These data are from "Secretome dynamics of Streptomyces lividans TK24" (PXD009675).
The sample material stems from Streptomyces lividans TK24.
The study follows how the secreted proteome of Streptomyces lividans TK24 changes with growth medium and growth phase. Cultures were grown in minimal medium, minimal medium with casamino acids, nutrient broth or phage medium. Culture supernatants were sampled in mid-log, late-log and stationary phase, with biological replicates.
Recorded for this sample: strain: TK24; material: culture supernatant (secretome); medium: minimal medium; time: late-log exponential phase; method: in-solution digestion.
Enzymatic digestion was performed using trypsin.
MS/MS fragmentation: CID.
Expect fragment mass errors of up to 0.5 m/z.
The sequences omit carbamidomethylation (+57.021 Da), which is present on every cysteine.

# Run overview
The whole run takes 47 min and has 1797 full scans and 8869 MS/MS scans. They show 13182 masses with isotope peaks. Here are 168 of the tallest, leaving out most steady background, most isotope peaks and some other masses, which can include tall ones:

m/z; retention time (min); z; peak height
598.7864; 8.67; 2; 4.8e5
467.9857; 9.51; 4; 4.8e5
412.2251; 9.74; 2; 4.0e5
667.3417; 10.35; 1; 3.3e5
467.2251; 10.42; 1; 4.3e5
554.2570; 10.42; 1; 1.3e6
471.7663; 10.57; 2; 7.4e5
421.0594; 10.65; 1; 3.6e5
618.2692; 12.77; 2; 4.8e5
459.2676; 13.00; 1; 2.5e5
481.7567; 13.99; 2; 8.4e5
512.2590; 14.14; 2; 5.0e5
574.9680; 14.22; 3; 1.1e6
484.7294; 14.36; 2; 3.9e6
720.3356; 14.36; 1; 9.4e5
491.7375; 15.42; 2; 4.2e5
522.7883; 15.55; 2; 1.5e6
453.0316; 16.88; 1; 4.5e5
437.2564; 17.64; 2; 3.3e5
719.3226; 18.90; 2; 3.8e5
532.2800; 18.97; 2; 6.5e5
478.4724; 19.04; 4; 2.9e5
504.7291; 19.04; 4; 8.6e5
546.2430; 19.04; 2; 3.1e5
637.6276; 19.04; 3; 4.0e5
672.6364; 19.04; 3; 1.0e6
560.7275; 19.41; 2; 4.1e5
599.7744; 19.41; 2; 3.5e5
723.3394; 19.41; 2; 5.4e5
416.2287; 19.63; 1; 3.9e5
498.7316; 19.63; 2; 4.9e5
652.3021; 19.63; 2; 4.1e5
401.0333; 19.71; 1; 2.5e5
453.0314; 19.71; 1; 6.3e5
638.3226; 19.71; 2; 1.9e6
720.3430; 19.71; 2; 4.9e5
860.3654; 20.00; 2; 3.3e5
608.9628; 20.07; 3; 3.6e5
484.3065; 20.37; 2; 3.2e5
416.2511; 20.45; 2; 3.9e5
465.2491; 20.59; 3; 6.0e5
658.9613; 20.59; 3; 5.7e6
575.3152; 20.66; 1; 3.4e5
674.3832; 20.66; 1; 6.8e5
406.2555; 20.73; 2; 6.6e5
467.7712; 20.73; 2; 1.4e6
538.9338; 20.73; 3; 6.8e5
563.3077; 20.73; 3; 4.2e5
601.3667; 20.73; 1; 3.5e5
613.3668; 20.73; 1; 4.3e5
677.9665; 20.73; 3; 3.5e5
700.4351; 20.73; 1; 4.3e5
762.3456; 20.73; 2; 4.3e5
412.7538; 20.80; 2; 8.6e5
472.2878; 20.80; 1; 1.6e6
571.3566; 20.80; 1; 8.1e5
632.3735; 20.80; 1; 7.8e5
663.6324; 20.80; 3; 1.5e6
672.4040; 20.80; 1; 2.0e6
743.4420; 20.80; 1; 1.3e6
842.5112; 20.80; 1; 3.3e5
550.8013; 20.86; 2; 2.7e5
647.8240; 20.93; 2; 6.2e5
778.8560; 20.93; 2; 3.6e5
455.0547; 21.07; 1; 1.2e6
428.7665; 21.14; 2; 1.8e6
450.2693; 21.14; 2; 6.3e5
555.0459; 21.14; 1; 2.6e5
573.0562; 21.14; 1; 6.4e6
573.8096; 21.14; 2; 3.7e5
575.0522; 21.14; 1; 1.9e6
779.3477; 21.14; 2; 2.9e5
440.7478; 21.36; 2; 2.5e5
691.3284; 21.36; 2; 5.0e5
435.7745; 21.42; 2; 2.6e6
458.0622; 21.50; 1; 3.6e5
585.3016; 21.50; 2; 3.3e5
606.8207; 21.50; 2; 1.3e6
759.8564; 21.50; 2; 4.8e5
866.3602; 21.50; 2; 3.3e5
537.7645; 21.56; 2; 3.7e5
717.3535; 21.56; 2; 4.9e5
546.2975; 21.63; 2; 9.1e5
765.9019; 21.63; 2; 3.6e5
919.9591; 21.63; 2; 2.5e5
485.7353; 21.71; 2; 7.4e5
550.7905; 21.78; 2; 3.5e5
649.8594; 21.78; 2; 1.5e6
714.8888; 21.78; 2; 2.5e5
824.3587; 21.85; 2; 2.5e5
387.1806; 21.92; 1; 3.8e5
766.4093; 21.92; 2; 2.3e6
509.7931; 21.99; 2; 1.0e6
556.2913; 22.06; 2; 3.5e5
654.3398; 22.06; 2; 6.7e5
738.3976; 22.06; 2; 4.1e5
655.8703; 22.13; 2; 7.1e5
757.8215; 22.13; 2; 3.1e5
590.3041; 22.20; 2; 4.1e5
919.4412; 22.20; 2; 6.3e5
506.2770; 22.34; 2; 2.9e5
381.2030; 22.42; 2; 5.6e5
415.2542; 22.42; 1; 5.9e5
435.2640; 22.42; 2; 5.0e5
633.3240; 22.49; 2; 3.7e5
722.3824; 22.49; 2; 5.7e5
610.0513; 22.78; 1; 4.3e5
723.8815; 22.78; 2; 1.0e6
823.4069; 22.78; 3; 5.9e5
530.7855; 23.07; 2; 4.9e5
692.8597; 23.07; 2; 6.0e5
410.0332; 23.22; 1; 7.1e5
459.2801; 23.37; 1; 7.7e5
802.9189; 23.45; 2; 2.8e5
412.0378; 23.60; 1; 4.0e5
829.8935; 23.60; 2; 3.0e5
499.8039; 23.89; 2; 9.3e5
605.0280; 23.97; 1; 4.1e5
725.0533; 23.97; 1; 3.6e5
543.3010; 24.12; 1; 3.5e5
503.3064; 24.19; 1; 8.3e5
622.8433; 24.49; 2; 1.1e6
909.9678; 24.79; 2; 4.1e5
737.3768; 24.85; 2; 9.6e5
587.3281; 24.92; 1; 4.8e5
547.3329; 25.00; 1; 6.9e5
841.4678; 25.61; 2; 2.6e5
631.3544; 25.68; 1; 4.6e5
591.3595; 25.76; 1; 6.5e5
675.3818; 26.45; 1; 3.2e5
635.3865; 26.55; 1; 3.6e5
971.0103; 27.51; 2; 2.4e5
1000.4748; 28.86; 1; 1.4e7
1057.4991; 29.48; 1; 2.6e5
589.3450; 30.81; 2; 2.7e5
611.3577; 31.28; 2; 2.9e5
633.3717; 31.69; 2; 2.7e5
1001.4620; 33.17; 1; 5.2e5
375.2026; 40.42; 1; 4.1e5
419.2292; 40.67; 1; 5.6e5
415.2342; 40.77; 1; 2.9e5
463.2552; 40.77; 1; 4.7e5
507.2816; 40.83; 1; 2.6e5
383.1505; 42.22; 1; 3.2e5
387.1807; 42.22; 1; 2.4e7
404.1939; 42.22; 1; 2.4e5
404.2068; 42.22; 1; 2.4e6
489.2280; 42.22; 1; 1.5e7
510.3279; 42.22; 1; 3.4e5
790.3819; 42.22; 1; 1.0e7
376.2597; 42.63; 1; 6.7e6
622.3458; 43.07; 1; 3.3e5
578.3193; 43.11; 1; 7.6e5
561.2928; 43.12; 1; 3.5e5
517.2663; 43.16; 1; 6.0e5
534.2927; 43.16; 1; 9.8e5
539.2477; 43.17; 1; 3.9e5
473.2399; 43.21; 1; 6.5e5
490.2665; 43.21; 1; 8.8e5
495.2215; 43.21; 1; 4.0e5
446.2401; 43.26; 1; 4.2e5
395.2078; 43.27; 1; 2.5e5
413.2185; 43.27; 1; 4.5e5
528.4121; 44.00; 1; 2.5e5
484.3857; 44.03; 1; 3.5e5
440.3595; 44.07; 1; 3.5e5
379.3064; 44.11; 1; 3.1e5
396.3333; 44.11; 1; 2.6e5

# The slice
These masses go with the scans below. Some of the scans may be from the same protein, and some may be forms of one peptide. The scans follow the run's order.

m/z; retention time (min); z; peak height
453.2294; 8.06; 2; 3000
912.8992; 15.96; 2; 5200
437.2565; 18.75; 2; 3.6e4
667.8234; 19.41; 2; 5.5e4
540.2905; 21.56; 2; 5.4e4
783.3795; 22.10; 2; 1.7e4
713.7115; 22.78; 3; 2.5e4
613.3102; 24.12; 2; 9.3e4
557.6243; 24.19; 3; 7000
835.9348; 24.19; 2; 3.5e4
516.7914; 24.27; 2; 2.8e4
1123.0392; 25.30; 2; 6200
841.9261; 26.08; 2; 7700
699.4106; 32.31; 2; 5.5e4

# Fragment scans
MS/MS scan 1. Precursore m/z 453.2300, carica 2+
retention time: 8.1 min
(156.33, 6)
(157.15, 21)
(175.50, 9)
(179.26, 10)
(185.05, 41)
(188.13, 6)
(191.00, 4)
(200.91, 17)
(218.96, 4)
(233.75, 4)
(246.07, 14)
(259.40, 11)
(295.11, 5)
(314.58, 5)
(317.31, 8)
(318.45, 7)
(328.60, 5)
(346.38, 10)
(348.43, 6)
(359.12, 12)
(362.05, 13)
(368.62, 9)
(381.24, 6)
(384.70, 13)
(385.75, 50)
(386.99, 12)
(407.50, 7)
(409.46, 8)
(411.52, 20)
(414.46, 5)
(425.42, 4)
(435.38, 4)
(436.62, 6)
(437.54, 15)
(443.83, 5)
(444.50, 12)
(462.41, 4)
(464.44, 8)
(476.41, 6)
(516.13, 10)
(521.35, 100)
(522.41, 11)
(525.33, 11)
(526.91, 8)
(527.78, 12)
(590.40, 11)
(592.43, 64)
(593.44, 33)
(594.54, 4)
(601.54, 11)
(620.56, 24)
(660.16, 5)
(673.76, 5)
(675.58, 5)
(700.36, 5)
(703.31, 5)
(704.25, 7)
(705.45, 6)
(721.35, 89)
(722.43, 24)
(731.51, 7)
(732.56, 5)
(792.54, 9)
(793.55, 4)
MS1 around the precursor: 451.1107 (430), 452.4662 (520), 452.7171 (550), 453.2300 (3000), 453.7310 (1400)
Candidate sequences:
* LAEAGM[+15.9949]AAR (very strong)
Protein: Fructose-bisphosphate aldolase (fba, A0ABM5R482)
Peak assignments:
521.35 → y5
721.35 → y7
592.43 → y6
185.05 → b2
722.43 → y7 iso1
157.15 → a2 or y1-H2O
246.07 → y2
444.50 → precursor-H2O^2
522.41 → y5 iso1
792.54 → y8
317.31 → y3
704.25 → y7-NH3
731.51 → b8
793.55 → y8 iso1

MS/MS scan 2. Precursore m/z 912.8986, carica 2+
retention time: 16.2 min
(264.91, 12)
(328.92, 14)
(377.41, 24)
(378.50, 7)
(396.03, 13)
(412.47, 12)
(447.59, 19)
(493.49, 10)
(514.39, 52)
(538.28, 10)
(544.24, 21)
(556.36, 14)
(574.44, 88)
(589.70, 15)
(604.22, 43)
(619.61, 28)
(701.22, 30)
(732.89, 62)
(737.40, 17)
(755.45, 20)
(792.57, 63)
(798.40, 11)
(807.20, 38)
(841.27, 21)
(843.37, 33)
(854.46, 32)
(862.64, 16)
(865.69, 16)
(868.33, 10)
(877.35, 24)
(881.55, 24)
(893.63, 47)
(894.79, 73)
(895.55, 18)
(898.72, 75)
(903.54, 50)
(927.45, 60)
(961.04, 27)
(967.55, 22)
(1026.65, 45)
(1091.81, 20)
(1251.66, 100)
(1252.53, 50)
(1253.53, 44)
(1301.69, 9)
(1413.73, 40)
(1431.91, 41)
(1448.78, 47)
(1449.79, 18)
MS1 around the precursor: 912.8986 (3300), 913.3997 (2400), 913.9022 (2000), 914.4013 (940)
Candidate sequences:
* ESGSGRPGAQGPYGM[+15.9949]PSSS (moderate)
Protein: Lipoprotein (SLIV_18415, A0ABM5R355), if the peptide is right
Peak assignments:
1251.66 → y13
574.44 → b6
898.72 → y9
732.89 → y15^2
927.45 → b10
903.54 → precursor-H2O^2
1252.53 → y13 iso1
1448.78 → b15
1026.65 → y10
377.41 → y4
967.55 → b11-NH3
841.27 → y8
1449.79 → b15 iso1
556.36 → b6-H2O
1301.69 → b14
378.50 → y4 iso1

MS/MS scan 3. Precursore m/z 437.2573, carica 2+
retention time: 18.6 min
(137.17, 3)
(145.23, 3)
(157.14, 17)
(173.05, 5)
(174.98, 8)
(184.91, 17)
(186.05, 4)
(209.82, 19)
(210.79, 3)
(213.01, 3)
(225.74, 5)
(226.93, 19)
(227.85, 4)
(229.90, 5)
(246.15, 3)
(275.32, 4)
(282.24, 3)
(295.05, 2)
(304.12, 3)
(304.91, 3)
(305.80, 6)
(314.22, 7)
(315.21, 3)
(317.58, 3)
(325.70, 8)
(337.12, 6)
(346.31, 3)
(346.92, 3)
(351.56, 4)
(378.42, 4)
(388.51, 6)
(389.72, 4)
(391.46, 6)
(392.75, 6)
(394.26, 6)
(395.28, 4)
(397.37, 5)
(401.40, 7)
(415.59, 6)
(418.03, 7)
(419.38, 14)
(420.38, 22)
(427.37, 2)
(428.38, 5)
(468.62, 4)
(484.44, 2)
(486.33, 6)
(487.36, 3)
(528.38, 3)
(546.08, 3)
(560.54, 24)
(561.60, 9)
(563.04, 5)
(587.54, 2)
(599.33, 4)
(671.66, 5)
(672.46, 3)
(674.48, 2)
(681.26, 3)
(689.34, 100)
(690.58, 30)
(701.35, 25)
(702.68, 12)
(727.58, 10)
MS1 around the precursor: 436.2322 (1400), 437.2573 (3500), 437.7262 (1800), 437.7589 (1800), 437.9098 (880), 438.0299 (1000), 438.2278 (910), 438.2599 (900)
Candidate sequences:
* ALETALGAK (very strong)
Protein: ABC-transporter metal-binding lipoprotein (SLIV_25160, A0ABM5R6K6)
Peak assignments:
689.34 → y7
560.54 → y6
157.14 → a2
727.58 → b8
561.60 → y6 iso1
314.22 → b3
388.51 → y4
486.33 → b5
397.37 → b4-H2O
599.33 → b6
275.32 → y3

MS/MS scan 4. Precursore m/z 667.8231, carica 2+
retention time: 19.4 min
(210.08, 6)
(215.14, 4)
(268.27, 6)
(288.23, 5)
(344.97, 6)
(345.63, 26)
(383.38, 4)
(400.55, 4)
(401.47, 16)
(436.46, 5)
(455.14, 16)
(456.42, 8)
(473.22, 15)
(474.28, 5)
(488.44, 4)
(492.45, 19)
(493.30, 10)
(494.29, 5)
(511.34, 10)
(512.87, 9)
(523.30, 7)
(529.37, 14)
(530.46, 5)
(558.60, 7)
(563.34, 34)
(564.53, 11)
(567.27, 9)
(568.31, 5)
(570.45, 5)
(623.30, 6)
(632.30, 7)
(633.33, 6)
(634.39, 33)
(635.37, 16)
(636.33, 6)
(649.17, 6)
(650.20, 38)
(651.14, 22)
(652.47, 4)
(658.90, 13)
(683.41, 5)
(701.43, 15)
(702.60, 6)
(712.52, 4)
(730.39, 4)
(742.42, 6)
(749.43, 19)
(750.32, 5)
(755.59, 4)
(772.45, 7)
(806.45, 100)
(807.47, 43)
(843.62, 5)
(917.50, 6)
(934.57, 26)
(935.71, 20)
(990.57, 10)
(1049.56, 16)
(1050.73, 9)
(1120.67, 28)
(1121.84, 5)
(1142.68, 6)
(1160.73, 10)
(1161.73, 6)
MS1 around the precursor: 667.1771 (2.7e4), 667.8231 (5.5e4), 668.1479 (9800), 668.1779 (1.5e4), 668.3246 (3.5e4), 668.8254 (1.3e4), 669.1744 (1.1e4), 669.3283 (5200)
Candidate sequences:
* LTADQGDAAM[+15.9949]GLR (very strong)
Protein: Lipoprotein (SLIV_18415, A0ABM5R355)
Peak assignments:
806.45 → y8
807.47 → y8 iso1
563.34 → y5
634.39 → y6
1120.67 → y11
934.57 → y9
749.43 → y7
492.45 → y4
401.47 → b4
1049.56 → y10
635.37 → y6 iso1
701.43 → b7
529.37 → b5
658.90 → precursor-H2O^2
564.53 → y5 iso1
511.34 → b5-H2O
990.57 → b10
1160.73 → b12
1050.73 → y10 iso1
772.45 → b8
268.27 → b3-H2O
1161.73 → b12 iso1
702.60 → b7 iso1
1142.68 → b12-H2O
917.50 → y9-NH3
1121.84 → y11 iso1
750.32 → y7 iso1
843.62 → b9
683.41 → b7-H2O
530.46 → b5 iso1
288.23 → y2
215.14 → b2
383.38 → b4-H2O

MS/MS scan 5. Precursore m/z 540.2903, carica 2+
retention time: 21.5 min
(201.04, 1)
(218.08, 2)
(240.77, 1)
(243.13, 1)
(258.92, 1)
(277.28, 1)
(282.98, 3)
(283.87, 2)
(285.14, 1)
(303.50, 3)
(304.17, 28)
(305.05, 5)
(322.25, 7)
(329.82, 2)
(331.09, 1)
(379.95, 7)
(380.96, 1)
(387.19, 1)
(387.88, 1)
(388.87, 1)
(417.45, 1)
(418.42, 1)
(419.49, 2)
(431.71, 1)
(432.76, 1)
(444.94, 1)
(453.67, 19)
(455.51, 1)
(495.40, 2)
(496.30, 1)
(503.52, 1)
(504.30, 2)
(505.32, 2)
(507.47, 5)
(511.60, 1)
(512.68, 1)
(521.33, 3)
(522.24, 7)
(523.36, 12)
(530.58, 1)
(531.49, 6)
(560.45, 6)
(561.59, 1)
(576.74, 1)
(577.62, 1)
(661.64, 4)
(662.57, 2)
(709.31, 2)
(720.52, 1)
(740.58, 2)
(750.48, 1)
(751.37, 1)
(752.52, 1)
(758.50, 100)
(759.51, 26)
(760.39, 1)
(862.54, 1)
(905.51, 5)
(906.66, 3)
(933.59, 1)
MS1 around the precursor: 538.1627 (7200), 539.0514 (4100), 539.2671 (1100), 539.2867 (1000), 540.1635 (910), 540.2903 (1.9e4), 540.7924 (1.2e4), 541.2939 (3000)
Candidate sequences:
* SSFPTGTALAK (very strong)
Protein: Lipoprotein LpqB (lpqB, A0ABN4DZU4)
Peak assignments:
758.50 → y8
304.17 → b3-H2O
759.51 → y8 iso1
453.67 → y9^2
322.25 → b3
379.95 → y8^2
531.49 → precursor-H2O^2
560.45 → y6
661.64 → y7
662.57 → y7 iso1
561.59 → y6 iso1

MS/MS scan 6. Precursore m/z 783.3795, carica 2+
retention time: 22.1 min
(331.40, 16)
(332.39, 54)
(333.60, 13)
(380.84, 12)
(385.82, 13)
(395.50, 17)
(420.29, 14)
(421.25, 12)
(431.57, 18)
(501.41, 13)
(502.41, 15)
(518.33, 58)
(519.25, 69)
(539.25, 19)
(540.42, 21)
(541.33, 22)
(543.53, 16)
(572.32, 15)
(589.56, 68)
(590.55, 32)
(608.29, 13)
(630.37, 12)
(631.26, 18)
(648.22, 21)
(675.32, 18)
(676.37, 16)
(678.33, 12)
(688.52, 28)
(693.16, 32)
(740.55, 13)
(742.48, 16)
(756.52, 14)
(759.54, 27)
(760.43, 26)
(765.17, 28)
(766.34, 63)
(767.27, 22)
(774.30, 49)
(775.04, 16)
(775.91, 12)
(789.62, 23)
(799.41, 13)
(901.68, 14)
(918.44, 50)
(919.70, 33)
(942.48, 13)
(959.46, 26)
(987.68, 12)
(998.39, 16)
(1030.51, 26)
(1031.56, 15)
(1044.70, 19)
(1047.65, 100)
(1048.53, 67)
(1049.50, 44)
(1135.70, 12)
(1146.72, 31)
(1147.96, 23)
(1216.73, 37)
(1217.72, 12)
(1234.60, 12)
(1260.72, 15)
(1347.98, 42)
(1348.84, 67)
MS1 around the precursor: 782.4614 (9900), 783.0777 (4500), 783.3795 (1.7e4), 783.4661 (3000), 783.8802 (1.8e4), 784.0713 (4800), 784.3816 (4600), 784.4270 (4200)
Candidate sequences:
* AM[+15.9949]SNVEETVASVGAGK (very strong)
Protein: Lipoprotein (SLIV_18415, A0ABM5R355)
Peak assignments:
1047.65 → y11
519.25 → b5
589.56 → y7
518.33 → y6
332.39 → y4
918.44 → y10
774.30 → precursor-H2O^2
1347.98 → y14
1216.73 → b12-H2O
590.55 → y7 iso1
1146.72 → y12
688.52 → y8
759.54 → b7-H2O
959.46 → b9-H2O
1030.51 → b10-H2O or y11-NH3
789.62 → y9
648.22 → b6
631.26 → b6-NH3 or y13^2
431.57 → y5
395.50 → y9^2
502.41 → b5-NH3
572.32 → y7-NH3
1260.72 → y13
420.29 → b4
501.41 → b5-H2O or y6-NH3
1234.60 → b12
1217.72 → b12-H2O iso1
630.37 → b6-H2O
1135.70 → b11

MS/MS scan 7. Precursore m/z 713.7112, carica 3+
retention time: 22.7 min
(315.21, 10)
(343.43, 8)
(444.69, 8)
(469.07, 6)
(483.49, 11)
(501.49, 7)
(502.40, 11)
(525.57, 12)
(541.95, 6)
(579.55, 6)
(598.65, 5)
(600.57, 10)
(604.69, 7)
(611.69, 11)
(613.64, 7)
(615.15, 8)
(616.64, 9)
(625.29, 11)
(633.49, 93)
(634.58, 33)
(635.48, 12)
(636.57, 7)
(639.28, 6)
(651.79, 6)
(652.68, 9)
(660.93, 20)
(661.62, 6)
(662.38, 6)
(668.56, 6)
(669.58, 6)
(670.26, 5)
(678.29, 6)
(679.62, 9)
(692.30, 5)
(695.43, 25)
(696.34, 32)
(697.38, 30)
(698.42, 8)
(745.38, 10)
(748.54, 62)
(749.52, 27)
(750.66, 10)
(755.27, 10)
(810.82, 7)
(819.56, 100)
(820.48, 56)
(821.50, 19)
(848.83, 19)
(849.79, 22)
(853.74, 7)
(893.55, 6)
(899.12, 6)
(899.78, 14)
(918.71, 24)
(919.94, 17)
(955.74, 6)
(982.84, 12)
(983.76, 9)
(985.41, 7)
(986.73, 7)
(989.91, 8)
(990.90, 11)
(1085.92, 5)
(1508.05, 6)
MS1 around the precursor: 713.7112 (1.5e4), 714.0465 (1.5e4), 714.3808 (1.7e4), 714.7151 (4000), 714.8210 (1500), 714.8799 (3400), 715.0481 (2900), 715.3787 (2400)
Candidate sequences:
* AAAETGPVREPAAVADPVYVR (very strong)
Protein: Lipoprotein LpqB (lpqB, A0ABN4DZU4)
Peak assignments:
819.56 → y7
633.49 → y5
748.54 → y6
820.48 → y7 iso1
634.58 → y5 iso1
696.34 → b15^2
749.52 → y6 iso1
918.71 → y8
660.93 → b14^2
848.83 → y16^2
982.84 → b10 or b20^2
611.69 → b13^2
315.21 → a4
343.43 → b4
501.49 → b6
853.74 → b9
899.12 → y17^2
579.55 → y11^2

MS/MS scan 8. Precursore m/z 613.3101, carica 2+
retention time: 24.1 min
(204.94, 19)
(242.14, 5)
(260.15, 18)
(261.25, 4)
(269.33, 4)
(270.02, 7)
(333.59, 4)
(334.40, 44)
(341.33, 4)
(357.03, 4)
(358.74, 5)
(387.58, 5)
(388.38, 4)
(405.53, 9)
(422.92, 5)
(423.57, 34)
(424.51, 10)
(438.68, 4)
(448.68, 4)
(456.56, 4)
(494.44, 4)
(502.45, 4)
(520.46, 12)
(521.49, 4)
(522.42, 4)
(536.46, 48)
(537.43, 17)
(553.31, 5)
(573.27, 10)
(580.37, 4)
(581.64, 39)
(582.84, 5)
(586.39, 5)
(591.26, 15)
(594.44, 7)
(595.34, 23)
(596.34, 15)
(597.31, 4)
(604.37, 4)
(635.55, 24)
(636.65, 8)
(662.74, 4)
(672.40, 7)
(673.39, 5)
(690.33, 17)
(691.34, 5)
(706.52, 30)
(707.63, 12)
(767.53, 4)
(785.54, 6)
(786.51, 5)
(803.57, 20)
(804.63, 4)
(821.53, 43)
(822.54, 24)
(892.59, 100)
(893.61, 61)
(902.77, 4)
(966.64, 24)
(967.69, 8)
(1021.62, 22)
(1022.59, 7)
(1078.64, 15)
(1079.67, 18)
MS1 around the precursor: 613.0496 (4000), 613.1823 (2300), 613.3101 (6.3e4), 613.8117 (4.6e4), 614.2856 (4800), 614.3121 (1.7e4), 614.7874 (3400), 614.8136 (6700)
Candidate sequences:
* M[+15.9949]GEADAVLYLK (very strong)
Protein: ABC-transporter metal-binding lipoprotein (SLIV_25160, A0ABM5R6K6)
Peak assignments:
892.59 → y8
893.61 → y8 iso1
536.46 → y4
334.40 → b3
821.53 → y7
423.57 → y3
706.52 → y6
966.64 → b9
822.54 → y7 iso1
635.55 → y5
1021.62 → y9
803.57 → b8 or y7-H2O
204.94 → b2
1079.67 → b10
260.15 → y2
537.43 → y4 iso1
690.33 → b7
591.26 → b6
1078.64 → y10
520.46 → b5
707.63 → y6 iso1
573.27 → b6-H2O
424.51 → y3 iso1
967.69 → b9 iso1
636.65 → y5 iso1
672.40 → b7-H2O
1022.59 → y9 iso1
785.54 → b8-H2O
691.34 → b7 iso1
521.49 → b5 iso1
604.37 → precursor-H2O^2

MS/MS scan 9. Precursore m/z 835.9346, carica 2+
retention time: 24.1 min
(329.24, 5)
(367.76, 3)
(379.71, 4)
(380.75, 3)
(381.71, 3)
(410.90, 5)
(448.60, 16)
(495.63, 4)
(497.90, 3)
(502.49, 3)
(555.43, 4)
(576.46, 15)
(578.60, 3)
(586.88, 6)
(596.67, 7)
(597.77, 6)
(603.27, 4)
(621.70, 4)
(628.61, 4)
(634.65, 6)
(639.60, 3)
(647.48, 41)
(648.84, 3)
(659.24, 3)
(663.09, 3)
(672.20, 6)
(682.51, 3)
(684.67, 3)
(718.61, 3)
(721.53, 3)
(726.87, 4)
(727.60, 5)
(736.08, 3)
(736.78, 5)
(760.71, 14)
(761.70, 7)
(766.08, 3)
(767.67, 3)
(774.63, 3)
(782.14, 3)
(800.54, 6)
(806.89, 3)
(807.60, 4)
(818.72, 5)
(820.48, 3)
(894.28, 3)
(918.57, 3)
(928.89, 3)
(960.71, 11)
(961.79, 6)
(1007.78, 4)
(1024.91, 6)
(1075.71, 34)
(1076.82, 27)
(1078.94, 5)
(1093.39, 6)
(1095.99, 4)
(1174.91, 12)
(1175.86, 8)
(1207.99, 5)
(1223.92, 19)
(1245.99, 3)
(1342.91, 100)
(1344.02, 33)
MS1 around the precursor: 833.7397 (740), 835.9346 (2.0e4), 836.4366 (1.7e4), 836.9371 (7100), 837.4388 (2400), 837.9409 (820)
Candidate sequences:
* SLQPAVDEAIAQSDVK (very strong)
Protein: ABC-transporter metal-binding lipoprotein (SLIV_25160, A0ABM5R6K6)
Peak assignments:
1342.91 → y13
647.48 → y6
1075.71 → y10
1344.02 → y13 iso1
1076.82 → y10 iso1
1223.92 → b12
448.60 → y4
576.46 → y5
760.71 → y7
1174.91 → y11
960.71 → y9
1175.86 → y11 iso1
761.70 → y7 iso1
596.67 → b6
961.79 → y9 iso1
1024.91 → b10
1007.78 → b10-NH3
1095.99 → b11
578.60 → b6-H2O
1245.99 → y12

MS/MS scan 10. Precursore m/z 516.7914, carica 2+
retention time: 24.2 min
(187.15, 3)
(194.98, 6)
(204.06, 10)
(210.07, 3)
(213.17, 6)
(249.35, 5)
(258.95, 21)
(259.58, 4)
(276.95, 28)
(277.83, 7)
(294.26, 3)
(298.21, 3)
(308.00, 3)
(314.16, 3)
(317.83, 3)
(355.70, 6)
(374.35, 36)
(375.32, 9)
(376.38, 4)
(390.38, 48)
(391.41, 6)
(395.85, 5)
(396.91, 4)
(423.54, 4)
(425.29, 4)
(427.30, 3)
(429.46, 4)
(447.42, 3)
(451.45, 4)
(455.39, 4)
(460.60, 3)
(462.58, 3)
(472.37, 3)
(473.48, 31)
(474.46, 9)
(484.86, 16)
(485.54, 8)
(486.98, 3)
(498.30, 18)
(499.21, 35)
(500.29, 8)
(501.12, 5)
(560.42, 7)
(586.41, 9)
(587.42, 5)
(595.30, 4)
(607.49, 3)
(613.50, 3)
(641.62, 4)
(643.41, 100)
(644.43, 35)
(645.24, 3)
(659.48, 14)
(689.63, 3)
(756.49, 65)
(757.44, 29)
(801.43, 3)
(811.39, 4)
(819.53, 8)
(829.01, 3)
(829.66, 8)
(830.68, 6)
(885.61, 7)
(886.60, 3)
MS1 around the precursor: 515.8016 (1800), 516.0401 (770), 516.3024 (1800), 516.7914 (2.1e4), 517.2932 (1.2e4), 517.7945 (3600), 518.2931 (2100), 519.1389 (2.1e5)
Candidate sequences:
* M[+15.9949]ELGLVGLGK (very strong)
Protein: 6-phosphogluconate dehydrogenase (SLIV_18875, A0ABN4DVA8)
Peak assignments:
643.41 → y7
756.49 → y8
390.38 → b3
374.35 → y4
644.43 → y7 iso1
473.48 → y5
757.44 → y8 iso1
276.95 → b2
258.95 → b2-H2O
659.48 → b6
204.06 → y2
586.41 → y6
375.32 → y4 iso1
474.46 → y5 iso1
829.66 → b8
560.42 → b5
885.61 → y9
391.41 → b3 iso1
447.42 → b4
187.15 → y2-NH3

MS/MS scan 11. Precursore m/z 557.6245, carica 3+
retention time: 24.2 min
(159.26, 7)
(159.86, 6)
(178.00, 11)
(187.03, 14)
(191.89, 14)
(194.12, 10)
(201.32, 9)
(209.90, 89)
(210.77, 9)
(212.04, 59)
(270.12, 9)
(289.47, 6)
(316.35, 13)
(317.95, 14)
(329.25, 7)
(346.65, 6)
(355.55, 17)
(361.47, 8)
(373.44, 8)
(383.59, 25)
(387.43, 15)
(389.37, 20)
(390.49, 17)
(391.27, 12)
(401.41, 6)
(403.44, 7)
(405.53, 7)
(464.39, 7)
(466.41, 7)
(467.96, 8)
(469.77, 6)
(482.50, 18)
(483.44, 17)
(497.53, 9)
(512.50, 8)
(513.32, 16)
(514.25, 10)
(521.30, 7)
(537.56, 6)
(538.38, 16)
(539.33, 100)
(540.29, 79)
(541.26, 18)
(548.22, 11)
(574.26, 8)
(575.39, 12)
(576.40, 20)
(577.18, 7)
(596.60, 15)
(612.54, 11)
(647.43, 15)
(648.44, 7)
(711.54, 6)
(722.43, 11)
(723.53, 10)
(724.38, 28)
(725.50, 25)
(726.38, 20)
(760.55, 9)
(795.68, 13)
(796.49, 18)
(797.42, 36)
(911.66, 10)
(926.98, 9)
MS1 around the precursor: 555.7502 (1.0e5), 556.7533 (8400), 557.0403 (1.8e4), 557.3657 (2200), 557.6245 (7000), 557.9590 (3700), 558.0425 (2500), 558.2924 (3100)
The same neutral mass as scan 9, in a different charge state and at about the same time. Recurring here: that scan's b6, y5, y6 and y7.
Candidate sequences:
* SLQPAVDEAIAQSDVK (strong)
Protein: ABC-transporter metal-binding lipoprotein (SLIV_25160, A0ABM5R6K6)
Peak assignments:
539.33 → b11-H2O^2
576.40 → y5
538.38 → y10^2
596.60 → b6
647.43 → y6
548.22 → b11^2
612.54 → b12^2
911.66 → b9
497.53 → b5
201.32 → b2
760.55 → y7
361.47 → y3
329.25 → b3
648.44 → y6 iso1
711.54 → b7

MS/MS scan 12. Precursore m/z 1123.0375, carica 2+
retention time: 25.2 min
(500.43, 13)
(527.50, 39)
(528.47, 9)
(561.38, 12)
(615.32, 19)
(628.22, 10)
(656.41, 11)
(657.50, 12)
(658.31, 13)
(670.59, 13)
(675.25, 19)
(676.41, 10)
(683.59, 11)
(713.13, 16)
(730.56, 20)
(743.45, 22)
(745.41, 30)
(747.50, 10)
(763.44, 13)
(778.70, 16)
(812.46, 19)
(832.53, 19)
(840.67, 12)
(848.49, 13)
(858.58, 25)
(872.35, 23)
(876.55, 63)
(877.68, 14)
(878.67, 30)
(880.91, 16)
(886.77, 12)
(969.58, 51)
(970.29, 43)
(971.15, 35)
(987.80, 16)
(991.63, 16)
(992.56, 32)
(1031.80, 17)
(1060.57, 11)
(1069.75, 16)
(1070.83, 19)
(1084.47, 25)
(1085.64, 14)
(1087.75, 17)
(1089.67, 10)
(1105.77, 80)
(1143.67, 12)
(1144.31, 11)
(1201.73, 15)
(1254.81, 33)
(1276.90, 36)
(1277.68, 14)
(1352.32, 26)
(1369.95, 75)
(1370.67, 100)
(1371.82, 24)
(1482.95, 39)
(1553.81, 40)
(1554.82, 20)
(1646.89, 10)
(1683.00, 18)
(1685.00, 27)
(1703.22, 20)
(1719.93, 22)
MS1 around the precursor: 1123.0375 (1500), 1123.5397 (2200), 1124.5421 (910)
Candidate sequences:
* YGLTQEAIN[+0.9840]GLDPESEPSPAR (very strong)
Protein: ABC-transporter metal-binding lipoprotein (SLIV_25160, A0ABM5R6K6)
Peak assignments:
1369.95 → y13
876.55 → b8
969.58 → y9
1553.81 → y15
1482.95 → y14
527.50 → y5
1276.90 → b12
1254.81 → y12
745.41 → b7-H2O
858.58 → b8-H2O
1084.47 → y10
872.35 → y8
743.45 → y7
1554.82 → y15 iso1
675.25 → b6-NH3
1683.00 → y16
991.63 → b9
877.68 → b8 iso1
1085.64 → y10 iso1
763.44 → b7
848.49 → a8
1143.67 → b11-H2O
656.41 → y6
676.41 → b6-NH3 iso1
628.22 → y12^2
528.47 → y5 iso1

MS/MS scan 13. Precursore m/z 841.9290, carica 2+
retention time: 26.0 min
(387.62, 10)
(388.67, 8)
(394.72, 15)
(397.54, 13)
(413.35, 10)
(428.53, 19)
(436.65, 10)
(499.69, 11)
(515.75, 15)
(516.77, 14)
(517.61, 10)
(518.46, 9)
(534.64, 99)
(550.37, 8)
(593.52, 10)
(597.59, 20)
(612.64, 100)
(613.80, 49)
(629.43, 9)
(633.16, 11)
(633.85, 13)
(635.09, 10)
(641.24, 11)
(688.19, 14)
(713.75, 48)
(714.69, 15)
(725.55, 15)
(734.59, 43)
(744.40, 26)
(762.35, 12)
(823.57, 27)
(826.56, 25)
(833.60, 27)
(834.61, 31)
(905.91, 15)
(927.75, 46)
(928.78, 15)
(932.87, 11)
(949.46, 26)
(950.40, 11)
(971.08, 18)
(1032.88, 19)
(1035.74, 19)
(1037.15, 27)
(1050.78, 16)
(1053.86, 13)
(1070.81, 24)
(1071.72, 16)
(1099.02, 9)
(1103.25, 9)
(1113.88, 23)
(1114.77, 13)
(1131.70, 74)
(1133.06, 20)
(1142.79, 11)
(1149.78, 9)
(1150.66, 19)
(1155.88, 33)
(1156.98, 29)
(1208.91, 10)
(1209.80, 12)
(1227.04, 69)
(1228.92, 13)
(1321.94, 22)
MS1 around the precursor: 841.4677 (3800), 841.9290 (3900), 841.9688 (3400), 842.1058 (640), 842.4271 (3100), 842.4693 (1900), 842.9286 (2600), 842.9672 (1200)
Candidate sequences: not identified

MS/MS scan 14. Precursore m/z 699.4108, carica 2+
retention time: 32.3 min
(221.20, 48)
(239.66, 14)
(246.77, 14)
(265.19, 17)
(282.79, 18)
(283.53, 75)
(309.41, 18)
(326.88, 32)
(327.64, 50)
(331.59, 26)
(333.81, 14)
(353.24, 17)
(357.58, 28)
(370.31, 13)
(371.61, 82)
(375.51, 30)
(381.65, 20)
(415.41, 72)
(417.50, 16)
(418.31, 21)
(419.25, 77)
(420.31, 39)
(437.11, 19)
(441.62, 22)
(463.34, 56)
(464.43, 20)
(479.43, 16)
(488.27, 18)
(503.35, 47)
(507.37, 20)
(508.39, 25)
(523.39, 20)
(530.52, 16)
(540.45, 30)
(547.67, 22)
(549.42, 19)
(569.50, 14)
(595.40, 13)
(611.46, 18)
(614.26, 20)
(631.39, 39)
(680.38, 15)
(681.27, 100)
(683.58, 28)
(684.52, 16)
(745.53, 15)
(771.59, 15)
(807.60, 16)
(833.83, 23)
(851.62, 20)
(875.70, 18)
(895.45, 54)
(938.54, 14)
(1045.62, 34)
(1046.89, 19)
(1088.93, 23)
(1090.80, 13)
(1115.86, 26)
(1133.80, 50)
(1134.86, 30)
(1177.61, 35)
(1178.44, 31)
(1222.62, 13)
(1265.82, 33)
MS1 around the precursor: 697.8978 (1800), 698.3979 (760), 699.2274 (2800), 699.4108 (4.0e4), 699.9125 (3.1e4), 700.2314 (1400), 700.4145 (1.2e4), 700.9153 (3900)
Candidate sequences: no confident match

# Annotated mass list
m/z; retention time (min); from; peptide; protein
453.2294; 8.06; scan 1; LAEAGM[+15.9949]AAR; fba
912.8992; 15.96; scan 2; ESGSGRPGAQGPYGM[+15.9949]PSSS (uncertain); Lipoprotein (A0ABM5R355), if the peptide is right
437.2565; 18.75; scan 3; ALETALGAK; ABC-transporter metal-binding lipoprotein (A0ABM5R6K6)
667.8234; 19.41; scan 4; LTADQGDAAM[+15.9949]GLR; Lipoprotein (A0ABM5R355)
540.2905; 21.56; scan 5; SSFPTGTALAK; lpqB
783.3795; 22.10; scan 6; AM[+15.9949]SNVEETVASVGAGK; Lipoprotein (A0ABM5R355)
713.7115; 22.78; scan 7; AAAETGPVREPAAVADPVYVR; lpqB
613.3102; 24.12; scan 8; M[+15.9949]GEADAVLYLK; ABC-transporter metal-binding lipoprotein (A0ABM5R6K6)
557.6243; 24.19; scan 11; SLQPAVDEAIAQSDVK; ABC-transporter metal-binding lipoprotein (A0ABM5R6K6)
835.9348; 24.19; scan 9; SLQPAVDEAIAQSDVK; ABC-transporter metal-binding lipoprotein (A0ABM5R6K6)
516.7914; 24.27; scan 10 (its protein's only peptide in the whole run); M[+15.9949]ELGLVGLGK; 6-phosphogluconate dehydrogenase (A0ABN4DVA8) (rests on one peptide)
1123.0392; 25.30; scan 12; YGLTQEAIN[+0.9840]GLDPESEPSPAR; ABC-transporter metal-binding lipoprotein (A0ABM5R6K6)
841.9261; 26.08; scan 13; not assigned; -
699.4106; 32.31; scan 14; not assigned; -

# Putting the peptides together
- Scans 3, 8, 9, 11 and 12: 4 peptides of ABC-transporter metal-binding lipoprotein (SLIV_25160, A0ABM5R6K6). These scans cover residues 89-115, 237-257 and 323-331 of its 331 residues.
- Scans 4 and 6: 2 peptides of Lipoprotein (SLIV_18415, A0ABM5R355). These scans cover residues 153-168 and 217-229 of its 376 residues. Scan 2 may belong here too.
- Scans 5 and 7: 2 peptides of Lipoprotein LpqB (lpqB, A0ABN4DZU4). These scans cover residues 188-208 and 235-245 of its 600 residues.